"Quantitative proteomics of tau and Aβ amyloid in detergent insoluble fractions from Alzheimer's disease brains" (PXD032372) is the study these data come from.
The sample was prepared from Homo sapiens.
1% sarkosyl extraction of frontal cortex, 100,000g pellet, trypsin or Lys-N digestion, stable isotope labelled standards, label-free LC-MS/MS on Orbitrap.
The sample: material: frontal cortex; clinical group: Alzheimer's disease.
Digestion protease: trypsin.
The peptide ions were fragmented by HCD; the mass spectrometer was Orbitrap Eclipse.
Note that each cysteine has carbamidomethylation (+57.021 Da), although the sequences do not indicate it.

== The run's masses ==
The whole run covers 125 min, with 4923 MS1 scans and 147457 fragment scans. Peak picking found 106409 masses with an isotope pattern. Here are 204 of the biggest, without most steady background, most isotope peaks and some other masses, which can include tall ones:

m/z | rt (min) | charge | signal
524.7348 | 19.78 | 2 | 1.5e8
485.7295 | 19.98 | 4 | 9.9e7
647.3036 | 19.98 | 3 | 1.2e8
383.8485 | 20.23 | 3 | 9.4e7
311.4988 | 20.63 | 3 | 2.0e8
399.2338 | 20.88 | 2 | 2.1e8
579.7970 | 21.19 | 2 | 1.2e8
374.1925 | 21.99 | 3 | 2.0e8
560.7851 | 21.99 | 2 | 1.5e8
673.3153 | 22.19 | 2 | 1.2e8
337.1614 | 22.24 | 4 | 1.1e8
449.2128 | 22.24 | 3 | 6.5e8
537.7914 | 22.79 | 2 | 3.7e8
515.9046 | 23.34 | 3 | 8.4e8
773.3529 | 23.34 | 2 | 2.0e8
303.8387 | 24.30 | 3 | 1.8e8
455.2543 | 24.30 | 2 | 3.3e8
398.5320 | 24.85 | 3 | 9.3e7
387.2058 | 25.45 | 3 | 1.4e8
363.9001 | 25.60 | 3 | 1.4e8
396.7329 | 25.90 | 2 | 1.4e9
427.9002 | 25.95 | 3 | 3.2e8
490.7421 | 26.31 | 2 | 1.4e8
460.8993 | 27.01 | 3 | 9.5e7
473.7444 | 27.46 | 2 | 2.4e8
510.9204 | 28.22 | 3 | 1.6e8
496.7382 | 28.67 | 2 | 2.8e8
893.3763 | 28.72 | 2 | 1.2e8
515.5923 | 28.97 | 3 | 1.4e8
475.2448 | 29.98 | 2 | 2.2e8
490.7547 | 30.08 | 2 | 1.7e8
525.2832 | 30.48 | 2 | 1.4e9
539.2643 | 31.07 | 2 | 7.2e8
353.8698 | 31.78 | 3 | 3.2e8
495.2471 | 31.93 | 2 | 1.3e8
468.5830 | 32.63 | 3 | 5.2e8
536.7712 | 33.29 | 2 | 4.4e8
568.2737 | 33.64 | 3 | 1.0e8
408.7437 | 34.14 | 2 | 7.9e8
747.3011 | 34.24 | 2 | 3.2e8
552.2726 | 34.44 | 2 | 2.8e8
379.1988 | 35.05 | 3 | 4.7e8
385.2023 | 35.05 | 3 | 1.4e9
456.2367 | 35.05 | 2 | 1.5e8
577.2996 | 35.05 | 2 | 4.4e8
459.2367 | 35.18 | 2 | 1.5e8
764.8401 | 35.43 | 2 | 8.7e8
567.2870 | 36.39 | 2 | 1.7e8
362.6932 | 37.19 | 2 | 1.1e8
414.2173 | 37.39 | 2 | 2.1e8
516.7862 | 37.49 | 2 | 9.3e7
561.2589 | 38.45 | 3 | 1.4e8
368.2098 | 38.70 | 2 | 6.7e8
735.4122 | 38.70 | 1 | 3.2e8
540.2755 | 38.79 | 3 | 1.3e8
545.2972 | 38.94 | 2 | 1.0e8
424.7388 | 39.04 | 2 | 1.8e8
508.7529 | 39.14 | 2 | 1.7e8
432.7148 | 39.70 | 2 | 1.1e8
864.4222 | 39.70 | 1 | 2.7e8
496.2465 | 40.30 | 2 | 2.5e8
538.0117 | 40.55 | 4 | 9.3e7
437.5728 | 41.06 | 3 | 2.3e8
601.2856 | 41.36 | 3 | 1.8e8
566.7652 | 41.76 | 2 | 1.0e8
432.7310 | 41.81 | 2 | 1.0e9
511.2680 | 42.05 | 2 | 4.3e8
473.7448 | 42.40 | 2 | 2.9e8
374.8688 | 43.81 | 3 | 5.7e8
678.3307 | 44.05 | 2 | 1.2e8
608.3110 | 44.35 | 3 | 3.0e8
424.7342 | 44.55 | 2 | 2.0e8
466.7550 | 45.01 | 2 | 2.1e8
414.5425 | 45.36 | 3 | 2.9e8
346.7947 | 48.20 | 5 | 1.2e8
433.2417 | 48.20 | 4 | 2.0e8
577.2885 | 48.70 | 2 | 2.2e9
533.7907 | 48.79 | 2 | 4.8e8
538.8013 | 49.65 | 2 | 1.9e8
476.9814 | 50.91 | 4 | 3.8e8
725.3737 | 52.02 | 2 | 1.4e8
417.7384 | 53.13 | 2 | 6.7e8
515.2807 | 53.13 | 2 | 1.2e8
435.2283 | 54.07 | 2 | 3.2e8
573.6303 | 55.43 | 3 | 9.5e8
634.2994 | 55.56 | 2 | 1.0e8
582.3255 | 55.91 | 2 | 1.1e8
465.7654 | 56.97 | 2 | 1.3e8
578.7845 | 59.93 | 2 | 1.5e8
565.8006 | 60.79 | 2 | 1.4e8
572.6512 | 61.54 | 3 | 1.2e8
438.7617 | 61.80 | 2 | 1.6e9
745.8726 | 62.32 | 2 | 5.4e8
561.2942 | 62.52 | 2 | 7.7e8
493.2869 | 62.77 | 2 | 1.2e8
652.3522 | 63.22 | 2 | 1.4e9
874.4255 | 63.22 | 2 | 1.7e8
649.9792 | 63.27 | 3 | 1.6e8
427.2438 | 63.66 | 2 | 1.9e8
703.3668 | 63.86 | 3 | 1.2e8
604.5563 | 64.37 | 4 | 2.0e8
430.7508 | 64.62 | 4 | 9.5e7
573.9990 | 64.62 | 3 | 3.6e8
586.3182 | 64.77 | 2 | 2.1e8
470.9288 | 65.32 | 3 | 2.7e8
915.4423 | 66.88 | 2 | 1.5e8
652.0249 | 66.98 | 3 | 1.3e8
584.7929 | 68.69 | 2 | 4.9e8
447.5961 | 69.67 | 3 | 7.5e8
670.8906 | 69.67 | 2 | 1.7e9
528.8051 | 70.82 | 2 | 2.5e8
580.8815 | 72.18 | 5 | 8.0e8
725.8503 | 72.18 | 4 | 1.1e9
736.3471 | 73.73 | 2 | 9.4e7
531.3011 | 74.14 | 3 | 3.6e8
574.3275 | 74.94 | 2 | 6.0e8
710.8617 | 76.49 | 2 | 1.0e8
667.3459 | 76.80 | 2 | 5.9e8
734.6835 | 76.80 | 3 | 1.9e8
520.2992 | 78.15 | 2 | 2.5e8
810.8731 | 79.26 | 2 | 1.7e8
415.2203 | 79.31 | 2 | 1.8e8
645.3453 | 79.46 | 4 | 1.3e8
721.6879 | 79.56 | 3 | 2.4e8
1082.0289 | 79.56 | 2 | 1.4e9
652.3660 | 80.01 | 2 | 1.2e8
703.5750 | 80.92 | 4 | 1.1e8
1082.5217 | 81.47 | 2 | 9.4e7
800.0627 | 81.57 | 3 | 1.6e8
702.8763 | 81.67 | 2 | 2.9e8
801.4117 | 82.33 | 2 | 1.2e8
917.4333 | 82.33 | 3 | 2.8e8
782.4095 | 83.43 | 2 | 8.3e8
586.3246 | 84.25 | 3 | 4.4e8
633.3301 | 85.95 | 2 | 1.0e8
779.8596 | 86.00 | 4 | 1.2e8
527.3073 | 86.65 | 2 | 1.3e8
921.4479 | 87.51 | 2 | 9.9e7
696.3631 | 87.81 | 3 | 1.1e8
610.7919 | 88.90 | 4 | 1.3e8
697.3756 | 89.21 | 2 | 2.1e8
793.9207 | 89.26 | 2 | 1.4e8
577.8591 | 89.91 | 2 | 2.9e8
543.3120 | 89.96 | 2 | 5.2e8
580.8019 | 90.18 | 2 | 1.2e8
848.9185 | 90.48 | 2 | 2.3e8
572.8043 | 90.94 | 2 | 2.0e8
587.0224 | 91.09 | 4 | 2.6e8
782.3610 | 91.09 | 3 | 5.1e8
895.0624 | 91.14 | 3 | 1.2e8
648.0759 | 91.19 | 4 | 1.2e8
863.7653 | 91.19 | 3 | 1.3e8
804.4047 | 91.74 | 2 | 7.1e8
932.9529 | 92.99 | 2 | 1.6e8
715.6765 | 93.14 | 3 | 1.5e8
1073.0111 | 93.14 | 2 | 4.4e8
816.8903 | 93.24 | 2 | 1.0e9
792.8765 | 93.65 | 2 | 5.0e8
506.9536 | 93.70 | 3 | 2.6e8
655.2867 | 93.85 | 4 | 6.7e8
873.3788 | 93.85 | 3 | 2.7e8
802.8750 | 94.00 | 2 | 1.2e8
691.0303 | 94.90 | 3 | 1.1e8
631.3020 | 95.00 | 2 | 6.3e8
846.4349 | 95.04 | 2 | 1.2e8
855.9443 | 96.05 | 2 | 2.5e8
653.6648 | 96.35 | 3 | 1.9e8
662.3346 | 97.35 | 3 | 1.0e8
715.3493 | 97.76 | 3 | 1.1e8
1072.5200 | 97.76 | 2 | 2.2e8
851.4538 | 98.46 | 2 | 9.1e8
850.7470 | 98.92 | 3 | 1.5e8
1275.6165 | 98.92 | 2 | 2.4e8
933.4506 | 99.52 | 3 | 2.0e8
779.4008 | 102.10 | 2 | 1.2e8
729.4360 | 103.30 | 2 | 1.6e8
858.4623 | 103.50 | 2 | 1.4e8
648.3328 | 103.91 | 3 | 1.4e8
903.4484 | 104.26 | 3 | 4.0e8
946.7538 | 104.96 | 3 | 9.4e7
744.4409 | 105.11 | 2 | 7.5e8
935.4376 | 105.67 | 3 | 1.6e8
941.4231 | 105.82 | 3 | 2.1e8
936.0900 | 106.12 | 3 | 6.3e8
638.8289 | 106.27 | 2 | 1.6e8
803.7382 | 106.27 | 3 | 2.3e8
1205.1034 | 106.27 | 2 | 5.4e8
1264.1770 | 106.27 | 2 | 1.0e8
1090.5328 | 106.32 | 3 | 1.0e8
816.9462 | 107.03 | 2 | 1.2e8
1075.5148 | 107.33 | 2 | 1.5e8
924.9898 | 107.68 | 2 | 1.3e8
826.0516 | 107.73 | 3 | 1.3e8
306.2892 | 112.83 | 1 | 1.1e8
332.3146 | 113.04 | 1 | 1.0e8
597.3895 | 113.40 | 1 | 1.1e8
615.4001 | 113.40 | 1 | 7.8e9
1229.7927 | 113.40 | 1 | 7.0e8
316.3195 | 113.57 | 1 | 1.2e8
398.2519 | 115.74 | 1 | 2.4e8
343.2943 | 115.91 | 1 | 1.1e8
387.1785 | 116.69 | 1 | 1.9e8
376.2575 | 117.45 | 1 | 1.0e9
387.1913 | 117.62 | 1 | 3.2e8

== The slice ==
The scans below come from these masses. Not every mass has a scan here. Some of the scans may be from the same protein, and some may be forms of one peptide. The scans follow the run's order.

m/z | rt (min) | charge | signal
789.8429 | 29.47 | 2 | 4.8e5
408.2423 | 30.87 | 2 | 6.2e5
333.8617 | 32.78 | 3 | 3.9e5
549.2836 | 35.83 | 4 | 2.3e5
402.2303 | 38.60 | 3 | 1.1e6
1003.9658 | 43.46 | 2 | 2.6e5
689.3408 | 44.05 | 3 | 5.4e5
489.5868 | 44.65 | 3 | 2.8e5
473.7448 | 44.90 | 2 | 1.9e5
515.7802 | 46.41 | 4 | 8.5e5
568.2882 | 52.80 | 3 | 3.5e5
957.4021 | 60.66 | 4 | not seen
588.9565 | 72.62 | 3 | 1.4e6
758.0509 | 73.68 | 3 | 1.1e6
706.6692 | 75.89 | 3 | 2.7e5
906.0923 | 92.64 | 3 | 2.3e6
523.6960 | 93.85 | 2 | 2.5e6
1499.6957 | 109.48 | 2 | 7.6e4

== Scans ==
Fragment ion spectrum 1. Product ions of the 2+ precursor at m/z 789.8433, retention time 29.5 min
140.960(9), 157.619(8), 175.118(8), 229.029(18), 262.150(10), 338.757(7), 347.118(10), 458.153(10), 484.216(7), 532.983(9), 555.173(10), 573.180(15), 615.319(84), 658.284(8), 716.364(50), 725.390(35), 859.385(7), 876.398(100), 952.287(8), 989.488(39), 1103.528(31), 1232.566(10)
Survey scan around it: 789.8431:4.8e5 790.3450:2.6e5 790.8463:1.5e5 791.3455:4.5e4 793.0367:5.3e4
Best hit: SDGSENLCTPQQSR - 99%
Interpreted peaks: 175.118 -> y1 | 262.150 -> y2 | 347.118 -> b4 | 458.153 -> b5-H2O | 573.180 -> b6-NH3 | 615.319 -> y5 | 716.364 -> y6 | 876.398 -> y7 | 989.488 -> y8 | 1103.528 -> y9 | 1232.566 -> y10

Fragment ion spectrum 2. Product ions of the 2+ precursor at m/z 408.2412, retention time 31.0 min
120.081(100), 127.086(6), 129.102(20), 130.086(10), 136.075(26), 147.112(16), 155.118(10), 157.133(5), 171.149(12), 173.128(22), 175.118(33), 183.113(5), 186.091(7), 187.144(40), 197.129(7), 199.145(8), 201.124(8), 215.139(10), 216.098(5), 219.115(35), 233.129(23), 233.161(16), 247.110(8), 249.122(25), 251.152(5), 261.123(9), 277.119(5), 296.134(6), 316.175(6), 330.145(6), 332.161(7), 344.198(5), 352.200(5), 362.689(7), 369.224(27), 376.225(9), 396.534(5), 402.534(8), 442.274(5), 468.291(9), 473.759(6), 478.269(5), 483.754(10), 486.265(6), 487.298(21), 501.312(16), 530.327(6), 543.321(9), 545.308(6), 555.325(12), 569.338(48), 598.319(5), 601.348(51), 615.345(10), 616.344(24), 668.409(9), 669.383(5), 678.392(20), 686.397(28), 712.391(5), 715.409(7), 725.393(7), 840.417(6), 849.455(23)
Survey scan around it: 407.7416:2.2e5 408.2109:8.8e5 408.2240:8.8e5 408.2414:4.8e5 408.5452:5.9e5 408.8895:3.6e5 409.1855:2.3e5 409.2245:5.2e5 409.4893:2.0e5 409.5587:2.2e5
Best hit: FLSAHLK - 98%
Interpreted peaks: 120.081 -> F immonium | 129.102 -> y1-H2O | 130.086 -> y1-NH3 | 147.112 -> y1 | 233.161 -> a2 | 468.291 -> y4 | 555.325 -> y5 | 668.409 -> y6 | 669.383 -> b6

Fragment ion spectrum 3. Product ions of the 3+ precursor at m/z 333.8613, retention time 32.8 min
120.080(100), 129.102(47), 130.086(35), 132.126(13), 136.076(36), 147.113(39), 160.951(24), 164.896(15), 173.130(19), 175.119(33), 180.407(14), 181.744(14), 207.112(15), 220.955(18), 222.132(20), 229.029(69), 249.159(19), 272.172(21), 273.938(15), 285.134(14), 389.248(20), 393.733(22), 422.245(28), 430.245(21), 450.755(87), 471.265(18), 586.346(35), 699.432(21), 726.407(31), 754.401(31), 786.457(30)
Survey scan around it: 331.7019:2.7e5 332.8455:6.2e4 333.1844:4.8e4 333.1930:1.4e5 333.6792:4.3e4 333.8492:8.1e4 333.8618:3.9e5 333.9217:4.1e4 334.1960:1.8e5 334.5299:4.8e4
Best hit: VGGSIRPWK - 99%
Interpreted peaks: 129.102 -> a2 | 130.086 -> y1-NH3 | 147.113 -> y1 | 207.112 -> y3-NH3(2+) | 393.733 -> y6(2+) | 422.245 -> y7(2+) | 430.245 -> y3 | 450.755 -> y8(2+) | 586.346 -> y4 | 699.432 -> y5 | 786.457 -> y6

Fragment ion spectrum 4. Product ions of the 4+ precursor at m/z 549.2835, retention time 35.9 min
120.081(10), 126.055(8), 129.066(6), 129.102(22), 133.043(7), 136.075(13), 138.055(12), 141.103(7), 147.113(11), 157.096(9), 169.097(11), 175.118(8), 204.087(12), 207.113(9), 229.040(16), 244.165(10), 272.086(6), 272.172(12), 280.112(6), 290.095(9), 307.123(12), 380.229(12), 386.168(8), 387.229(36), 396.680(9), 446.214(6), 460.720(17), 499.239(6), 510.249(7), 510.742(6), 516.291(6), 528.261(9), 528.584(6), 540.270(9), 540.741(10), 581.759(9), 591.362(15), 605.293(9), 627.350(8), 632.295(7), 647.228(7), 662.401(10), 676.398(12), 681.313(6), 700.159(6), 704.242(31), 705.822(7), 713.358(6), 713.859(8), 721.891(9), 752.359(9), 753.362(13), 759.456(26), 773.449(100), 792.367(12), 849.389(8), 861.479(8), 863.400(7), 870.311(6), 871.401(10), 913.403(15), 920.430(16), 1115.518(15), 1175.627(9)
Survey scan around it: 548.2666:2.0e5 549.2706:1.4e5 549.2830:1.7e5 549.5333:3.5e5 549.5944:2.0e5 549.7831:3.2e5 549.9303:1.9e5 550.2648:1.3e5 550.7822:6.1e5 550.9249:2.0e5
Best hit: AGPSQHSSPAVSDSLPSNSLKK - 90%
Interpreted peaks: 129.066 -> b2 | 129.102 -> y1-H2O | 147.113 -> y1 | 386.168 -> internal-PSNS | 387.229 -> y7(2+) | 460.720 -> b10(2+) | 510.249 -> b11(2+) | 627.350 -> internal-PSNSLK | 676.398 -> y6 | 721.891 -> y14(2+) | 773.449 -> y7 | 849.389 -> b9 | 920.430 -> b10 | 1175.627 -> y11
Probably mixed in: HSDFCGPSPAPLHPK [z=3] - 244.165 -> y2 | 591.362 -> y5 | 647.228 -> b5 | 662.401 -> y6 | 704.242 -> b6 | 759.456 -> y7

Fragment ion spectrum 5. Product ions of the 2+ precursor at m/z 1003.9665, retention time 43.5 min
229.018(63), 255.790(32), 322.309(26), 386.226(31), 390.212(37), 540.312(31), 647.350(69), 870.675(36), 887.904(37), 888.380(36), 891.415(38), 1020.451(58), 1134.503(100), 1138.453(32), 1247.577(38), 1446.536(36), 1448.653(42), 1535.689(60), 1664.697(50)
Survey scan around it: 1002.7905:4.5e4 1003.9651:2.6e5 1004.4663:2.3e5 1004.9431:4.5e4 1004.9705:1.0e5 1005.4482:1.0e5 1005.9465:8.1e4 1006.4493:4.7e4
Best hit: TIQESSNLNEEDTGVTNR - 90%
Interpreted peaks: 390.212 -> y3 | 647.350 -> y6 | 887.904 -> y16-H2O(2+) | 888.380 -> y16-NH3(2+) | 891.415 -> y8 | 1020.451 -> y9 | 1134.503 -> y10 | 1247.577 -> y11 | 1448.653 -> y13 | 1535.689 -> y14

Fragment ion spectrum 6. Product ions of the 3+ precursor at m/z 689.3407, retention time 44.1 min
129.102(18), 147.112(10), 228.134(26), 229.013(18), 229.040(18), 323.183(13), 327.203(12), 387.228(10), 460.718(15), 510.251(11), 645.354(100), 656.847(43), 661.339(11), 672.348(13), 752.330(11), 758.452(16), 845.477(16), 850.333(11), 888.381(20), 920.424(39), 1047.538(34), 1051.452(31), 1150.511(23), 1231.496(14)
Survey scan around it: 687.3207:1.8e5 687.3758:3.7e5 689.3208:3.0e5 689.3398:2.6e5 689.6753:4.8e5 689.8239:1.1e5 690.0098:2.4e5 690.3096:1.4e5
Compared with scan 4, this peptide measures about 128.10 Da lighter. Shared peaks include scan 4's b10, b10(2+), b11(2+) and y1. Shifted by that mass, divided by the ion's charge: that scan's y7 to 645.354 (y6 here), y7(2+) to 323.183 (y6(2+) here), y11 to 1047.538 (y10 here).
Best hit: AGPSQHSSPAVSDSLPSNSLK - 90%
Interpreted peaks: 129.102 -> y1-H2O | 147.112 -> y1 | 323.183 -> y6(2+) | 460.718 -> b10(2+) | 510.251 -> b11(2+) | 645.354 -> y6 | 752.330 -> b8 | 758.452 -> y7 | 845.477 -> y8 | 920.424 -> b10 | 1047.538 -> y10

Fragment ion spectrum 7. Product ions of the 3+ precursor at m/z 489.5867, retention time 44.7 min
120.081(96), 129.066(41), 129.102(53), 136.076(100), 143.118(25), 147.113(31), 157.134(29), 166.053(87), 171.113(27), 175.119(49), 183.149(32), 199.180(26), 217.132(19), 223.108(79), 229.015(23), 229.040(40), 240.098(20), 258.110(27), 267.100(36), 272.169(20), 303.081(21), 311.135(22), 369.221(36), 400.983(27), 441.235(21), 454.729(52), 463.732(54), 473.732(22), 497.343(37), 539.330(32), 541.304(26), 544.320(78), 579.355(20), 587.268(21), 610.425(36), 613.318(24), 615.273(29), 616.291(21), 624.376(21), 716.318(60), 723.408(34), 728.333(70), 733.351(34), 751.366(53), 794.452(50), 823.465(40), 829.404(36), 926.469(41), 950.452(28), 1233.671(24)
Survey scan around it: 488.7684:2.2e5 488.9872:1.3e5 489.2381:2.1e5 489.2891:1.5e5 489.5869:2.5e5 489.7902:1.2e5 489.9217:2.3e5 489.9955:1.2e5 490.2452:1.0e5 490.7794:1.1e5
Best hit: EQAVIPLTDSEHK - 99%
Interpreted peaks: 129.102 -> y1-H2O | 147.113 -> y1 | 240.098 -> b2-H2O | 258.110 -> b2 | 311.135 -> b3-H2O | 454.729 -> y8-H2O(2+) | 463.732 -> y8(2+) | 541.304 -> b5 | 615.273 -> y5 | 716.318 -> y6 | 829.404 -> y7 | 926.469 -> y8

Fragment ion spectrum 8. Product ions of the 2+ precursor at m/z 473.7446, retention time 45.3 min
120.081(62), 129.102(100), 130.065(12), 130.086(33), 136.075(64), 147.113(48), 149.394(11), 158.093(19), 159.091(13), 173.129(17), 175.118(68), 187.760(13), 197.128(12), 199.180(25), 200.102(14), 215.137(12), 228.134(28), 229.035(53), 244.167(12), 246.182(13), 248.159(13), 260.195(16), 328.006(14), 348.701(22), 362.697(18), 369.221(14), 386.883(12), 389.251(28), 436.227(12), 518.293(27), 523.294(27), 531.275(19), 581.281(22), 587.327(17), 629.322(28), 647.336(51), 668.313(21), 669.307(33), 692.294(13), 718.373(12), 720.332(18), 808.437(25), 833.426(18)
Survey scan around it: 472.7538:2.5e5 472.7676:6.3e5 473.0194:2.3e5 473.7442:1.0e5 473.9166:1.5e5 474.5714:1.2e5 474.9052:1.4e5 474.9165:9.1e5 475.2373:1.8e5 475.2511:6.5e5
Best hit: unknown

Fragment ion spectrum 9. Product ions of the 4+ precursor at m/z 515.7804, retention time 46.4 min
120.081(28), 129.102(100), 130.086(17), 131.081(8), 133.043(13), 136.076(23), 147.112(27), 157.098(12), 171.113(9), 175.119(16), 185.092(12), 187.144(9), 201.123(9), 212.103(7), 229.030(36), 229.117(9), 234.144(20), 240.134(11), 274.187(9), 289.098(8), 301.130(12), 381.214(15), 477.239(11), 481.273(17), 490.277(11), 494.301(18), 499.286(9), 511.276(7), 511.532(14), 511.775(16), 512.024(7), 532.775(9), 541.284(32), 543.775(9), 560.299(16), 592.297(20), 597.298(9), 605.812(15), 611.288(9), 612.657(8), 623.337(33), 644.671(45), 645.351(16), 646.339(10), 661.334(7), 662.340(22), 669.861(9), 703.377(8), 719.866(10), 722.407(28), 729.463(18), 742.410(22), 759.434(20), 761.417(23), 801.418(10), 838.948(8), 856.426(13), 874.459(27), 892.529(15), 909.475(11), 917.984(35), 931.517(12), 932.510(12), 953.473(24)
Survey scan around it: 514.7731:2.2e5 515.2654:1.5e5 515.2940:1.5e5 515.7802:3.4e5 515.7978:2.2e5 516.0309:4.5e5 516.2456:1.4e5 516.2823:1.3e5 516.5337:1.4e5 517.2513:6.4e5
Best hit: KPSASERLPDEKVELFSK - 99%
Interpreted peaks: 120.081 -> F immonium | 129.102 -> y1-H2O | 130.086 -> y1-NH3 | 147.112 -> y1 | 157.098 -> b3(2+) | 185.092 -> internal-PS | 201.123 -> internal-VE-CO | 229.117 -> internal-VE | 234.144 -> y2 | 381.214 -> y3 | 481.273 -> y8-H2O(2+) | 490.277 -> y8(2+) | 494.301 -> y4 | 511.276 -> p-H2O(4+) | 511.532 -> p-NH3(4+) | 532.775 -> b10-NH3(2+) | 541.284 -> b10(2+) | 597.298 -> b11-NH3(2+) | 605.812 -> b11(2+) | 623.337 -> y5 | 644.671 -> y17(3+) | 661.334 -> b12-NH3(2+) | 669.861 -> b12(2+) | 722.407 -> y6 | 838.948 -> y14(2+) | 874.459 -> y15(2+) | 909.475 -> y16-NH3(2+) | 917.984 -> y16(2+)

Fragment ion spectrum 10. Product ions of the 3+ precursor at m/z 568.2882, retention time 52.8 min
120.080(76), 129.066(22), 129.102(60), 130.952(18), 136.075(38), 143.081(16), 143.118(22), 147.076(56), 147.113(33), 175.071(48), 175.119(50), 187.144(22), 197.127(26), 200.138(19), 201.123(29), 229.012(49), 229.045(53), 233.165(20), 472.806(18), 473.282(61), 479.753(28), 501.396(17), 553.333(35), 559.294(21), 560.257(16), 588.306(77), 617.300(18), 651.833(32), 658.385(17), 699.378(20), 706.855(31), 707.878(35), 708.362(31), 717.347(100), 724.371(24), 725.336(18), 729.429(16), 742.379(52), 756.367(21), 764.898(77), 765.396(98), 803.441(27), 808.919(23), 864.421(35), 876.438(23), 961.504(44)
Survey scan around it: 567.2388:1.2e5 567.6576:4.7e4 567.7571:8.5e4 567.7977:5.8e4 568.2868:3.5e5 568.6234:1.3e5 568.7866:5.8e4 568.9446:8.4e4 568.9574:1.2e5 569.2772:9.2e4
Best hit: SSNIRPSPFEDLNAR - 99%
Interpreted peaks: 120.080 -> F immonium | 147.076 -> a2 | 175.071 -> b2 | 175.119 -> y1 | 473.282 -> y4 | 588.306 -> y5 | 707.878 -> y12(2+) | 717.347 -> y6 | 724.371 -> b7-H2O | 742.379 -> b7 | 756.367 -> b14-NH3(2+) | 764.898 -> y13(2+) | 765.396 -> y13(2+) iso1 | 864.421 -> y7

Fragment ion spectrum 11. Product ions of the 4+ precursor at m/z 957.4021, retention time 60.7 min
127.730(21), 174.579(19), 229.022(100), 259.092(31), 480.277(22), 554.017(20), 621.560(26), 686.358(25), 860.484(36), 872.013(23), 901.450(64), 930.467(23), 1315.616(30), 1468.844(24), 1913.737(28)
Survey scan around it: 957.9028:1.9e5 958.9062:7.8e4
Best hit: EGEQEIHVAQGEDDEEEEEEAEEEGVSGASLSSHR - 60%
Interpreted peaks: 686.358 -> y6 | 901.450 -> y9 | 1315.616 -> y13

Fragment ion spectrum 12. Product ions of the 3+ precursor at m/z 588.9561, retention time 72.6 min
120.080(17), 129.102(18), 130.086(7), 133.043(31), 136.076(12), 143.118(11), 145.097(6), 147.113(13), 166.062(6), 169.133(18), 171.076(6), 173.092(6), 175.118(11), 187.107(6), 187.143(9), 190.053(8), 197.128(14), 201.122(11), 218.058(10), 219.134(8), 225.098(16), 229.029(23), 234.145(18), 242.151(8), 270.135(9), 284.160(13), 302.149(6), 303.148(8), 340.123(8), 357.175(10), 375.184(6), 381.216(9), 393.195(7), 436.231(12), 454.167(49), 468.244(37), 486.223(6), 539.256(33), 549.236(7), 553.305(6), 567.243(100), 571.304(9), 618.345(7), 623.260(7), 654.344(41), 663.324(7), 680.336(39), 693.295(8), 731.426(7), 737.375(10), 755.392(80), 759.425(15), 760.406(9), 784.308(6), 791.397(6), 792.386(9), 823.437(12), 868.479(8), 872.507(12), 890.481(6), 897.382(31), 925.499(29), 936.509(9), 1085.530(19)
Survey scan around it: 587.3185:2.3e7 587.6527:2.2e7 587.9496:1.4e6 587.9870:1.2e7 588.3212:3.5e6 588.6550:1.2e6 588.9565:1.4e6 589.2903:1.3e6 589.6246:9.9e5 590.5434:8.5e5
Best hit: SHDNIICGITSVSFSK - 99%
Interpreted peaks: 120.080 -> F immonium | 129.102 -> y1-H2O | 130.086 -> y1-NH3 | 133.043 -> C(cam) immonium | 147.113 -> y1 | 187.107 -> internal-SV | 218.058 -> internal-CG | 225.098 -> b2 | 234.145 -> y2 | 284.160 -> y5(2+) | 340.123 -> b3 | 375.184 -> internal-TSVS | 381.216 -> y3 | 454.167 -> b4 | 468.244 -> y4 | 549.236 -> b5-H2O | 654.344 -> y6 | 680.336 -> b6 | 737.375 -> y7-H2O | 755.392 -> y7 | 868.479 -> y8 | 897.382 -> b8 | 925.499 -> y9 | 1085.530 -> y10

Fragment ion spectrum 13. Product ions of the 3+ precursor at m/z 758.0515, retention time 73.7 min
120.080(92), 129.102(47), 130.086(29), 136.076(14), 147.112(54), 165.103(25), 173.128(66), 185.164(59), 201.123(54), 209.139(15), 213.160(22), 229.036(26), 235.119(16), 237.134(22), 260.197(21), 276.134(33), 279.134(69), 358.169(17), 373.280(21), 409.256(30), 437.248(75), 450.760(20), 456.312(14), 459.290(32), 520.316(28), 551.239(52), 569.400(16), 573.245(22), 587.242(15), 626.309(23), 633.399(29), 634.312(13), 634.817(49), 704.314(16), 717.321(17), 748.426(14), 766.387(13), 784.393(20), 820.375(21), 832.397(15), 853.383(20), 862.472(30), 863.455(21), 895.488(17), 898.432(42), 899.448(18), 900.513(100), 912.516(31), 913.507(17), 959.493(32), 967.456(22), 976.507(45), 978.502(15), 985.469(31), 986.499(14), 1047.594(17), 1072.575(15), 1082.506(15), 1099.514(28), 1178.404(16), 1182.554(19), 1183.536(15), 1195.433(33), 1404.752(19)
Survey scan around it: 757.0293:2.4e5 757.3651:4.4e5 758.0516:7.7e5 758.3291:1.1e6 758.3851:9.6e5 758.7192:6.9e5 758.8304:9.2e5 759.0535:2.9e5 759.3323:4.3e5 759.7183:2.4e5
Best hit: FQYCVAVGAQTFPSVSAPSKK - 90%
Interpreted peaks: 120.080 -> F immonium | 129.102 -> y1-H2O | 130.086 -> y1-NH3 | 136.076 -> Y immonium | 147.112 -> y1 | 276.134 -> b2 | 358.169 -> internal-GAQT | 450.760 -> y9(2+) | 459.290 -> y4 | 900.513 -> y9 | 1047.594 -> y10 | 1404.752 -> y14

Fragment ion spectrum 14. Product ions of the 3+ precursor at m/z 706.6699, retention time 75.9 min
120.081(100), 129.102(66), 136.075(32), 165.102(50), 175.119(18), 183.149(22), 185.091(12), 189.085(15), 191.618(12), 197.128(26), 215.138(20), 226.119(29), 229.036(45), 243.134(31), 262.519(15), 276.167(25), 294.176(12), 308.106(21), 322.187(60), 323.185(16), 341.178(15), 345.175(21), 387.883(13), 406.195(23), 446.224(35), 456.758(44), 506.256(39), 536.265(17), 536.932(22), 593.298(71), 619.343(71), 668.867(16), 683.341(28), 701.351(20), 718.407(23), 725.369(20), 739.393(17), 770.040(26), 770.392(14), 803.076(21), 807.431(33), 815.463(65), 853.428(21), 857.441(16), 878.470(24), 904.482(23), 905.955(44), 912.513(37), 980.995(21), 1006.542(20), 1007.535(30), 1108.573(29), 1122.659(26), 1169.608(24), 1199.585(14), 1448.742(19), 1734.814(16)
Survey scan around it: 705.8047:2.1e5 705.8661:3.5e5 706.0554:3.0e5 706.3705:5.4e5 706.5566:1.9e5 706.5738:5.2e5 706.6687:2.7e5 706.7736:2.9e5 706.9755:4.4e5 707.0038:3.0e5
Best hit: FCGGTFPDKTEATIGVDFR - 99%
Interpreted peaks: 120.081 -> F immonium | 175.119 -> y1 | 308.106 -> b2 | 322.187 -> y2 | 345.175 -> internal-DKT | 593.298 -> y5 | 807.431 -> y7 | 878.470 -> y8 | 905.955 -> y17(2+) | 1007.535 -> y9 | 1108.573 -> y10 | 1448.742 -> y13

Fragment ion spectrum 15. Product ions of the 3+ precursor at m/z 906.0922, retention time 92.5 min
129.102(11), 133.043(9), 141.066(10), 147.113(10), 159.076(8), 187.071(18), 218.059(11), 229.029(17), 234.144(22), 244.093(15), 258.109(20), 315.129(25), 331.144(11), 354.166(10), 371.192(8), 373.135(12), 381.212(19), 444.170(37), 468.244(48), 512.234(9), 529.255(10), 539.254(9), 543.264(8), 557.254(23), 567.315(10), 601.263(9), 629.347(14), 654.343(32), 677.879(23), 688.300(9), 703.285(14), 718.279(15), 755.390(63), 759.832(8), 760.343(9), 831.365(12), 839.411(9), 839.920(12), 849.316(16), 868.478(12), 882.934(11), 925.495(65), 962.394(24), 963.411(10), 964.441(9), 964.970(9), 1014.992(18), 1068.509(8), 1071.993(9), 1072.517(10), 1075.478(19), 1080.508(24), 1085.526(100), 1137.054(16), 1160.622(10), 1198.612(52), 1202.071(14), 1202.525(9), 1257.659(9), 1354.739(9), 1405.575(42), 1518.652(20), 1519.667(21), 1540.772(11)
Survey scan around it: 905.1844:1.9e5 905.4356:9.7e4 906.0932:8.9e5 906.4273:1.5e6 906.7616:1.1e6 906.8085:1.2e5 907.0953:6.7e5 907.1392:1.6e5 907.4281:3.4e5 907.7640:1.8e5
Relative to scan 12, this peptide measures about 951.41 Da heavier. Recurring here: scan 12's y2, y3, y4, y6, y7, y8, y9 and y10. Moved by the same mass: that scan's b4 to 1405.575 (b12 here).
Best hit: ADQELMTYSHDNIICGITSVSFSK - 99%
Interpreted peaks: 129.102 -> y1-H2O | 133.043 -> C(cam) immonium | 147.113 -> y1 | 159.076 -> a2 | 187.071 -> b2 | 218.059 -> internal-CG | 234.144 -> y2 | 244.093 -> internal-DQ | 258.109 -> internal-QE | 315.129 -> b3 | 331.144 -> internal-ICG | 371.192 -> internal-QEL | 373.135 -> internal-DQE | 381.212 -> y3 | 444.170 -> b4 | 468.244 -> y4 | 543.264 -> y10(2+) | 557.254 -> b5 | 567.315 -> y5 | 654.343 -> y6 | 688.300 -> b6 | 703.285 -> b12(2+) | 755.390 -> y7 | 759.832 -> b13(2+) | 839.411 -> y15(2+) | 839.920 -> y15(2+) iso1 | 868.478 -> y8 | 882.934 -> y16(2+) | 925.495 -> y9 | 1014.992 -> y18(2+) | 1068.509 -> y10-NH3 | 1071.993 -> y19-NH3(2+) | 1075.478 -> b19(2+) | 1080.508 -> y19(2+) | 1085.526 -> y10 | 1137.054 -> y20(2+) | 1198.612 -> y11 | 1405.575 -> b12 | 1518.652 -> b13 | 1519.667 -> b13 iso1 | 1540.772 -> y14

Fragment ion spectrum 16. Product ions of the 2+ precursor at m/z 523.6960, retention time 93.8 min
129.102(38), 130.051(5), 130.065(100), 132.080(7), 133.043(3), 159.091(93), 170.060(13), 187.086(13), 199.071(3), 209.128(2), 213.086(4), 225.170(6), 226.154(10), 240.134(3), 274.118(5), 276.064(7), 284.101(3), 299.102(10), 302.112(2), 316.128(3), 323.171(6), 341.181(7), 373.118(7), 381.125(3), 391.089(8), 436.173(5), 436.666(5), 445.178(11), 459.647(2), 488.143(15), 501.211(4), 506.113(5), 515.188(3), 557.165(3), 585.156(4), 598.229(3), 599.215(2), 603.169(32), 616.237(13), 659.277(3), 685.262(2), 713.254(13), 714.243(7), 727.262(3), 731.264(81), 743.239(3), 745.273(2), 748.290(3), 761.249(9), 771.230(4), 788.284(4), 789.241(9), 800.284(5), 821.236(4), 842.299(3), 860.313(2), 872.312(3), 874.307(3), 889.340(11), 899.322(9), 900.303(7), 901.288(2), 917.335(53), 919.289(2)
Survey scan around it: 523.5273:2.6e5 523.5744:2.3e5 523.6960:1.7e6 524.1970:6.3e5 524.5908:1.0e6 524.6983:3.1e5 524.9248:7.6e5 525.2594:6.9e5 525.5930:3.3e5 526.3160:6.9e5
Best hit: unknown

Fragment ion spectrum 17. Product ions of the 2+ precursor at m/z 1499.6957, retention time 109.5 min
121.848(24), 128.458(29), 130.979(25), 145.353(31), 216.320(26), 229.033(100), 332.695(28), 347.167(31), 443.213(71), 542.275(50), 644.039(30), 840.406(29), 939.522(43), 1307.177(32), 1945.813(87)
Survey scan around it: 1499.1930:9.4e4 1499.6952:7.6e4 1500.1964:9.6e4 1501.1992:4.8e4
Best hit: DVLDVIGQVLPEATTTAFEYEDEDGDR at M+1 - 60%
Interpreted peaks: 347.167 -> y3 | 443.213 -> b4 | 542.275 -> b5 | 939.522 -> b9 | 1945.813 -> y17

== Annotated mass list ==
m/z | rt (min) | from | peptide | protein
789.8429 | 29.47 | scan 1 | SDGSENLCTPQQSR | PCM1
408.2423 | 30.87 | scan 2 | FLSAHLK | ARHGAP21
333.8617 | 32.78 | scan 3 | VGGSIRPWK | ARHGAP21
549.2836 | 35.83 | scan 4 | AGPSQHSSPAVSDSLPSNSLKK | MAP2K5
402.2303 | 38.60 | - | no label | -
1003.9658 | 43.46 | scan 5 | TIQESSNLNEEDTGVTNR | ARHGAP21
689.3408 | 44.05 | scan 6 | AGPSQHSSPAVSDSLPSNSLK | MAP2K5
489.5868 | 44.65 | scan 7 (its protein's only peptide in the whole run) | EQAVIPLTDSEHK | OTUD7A (rests on one peptide)
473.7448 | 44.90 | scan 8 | no label | -
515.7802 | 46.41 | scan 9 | KPSASERLPDEKVELFSK | PCM1
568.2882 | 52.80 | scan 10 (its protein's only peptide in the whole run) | SSNIRPSPFEDLNAR | SPRED1 (rests on one peptide)
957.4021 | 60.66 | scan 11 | EGEQEIHVAQGEDDEEEEEEAEEEGVSGASLSSHR (uncertain) | PCM1, if the peptide is right
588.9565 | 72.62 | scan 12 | SHDNIICGITSVSFSK | GNB1
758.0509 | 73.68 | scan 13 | FQYCVAVGAQTFPSVSAPSKK | ADAR
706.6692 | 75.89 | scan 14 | FCGGTFPDKTEATIGVDFR | RAB33A
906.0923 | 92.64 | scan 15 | ADQELMTYSHDNIICGITSVSFSK | GNB1
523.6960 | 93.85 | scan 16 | no label | -
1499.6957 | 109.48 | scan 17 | DVLDVIGQVLPEATTTAFEYEDEDGDR at M+1 (uncertain) | MAP2K5, if the peptide is right

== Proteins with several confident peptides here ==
- Scans 1 and 9: 2 peptides of Pericentriolar material 1 protein (PCM1, Q15154). These scans cover residues 382-399 and 869-882 of its 2024 residues. Scan 11 may belong here too.
- Scans 2, 3 and 5: 3 peptides of Rho GTPase-activating protein 21 (ARHGAP21, Q5T5U3). These scans cover residues 951-959, 1034-1051 and 1276-1282 of its 1958 residues.
- Scans 4 and 6: 2 peptides of Dual specificity mitogen-activated protein kinase kinase 5 (MAP2K5, Q13163). These scans cover residues 126-147 of its 448 residues. Scan 17 may belong here too.
- Scans 12 and 15: 2 peptides of Guanine nucleotide-binding protein G(I)/G(S)/G(T) subunit beta-1 (GNB1, P62873). These scans cover residues 257-280 of its 340 residues.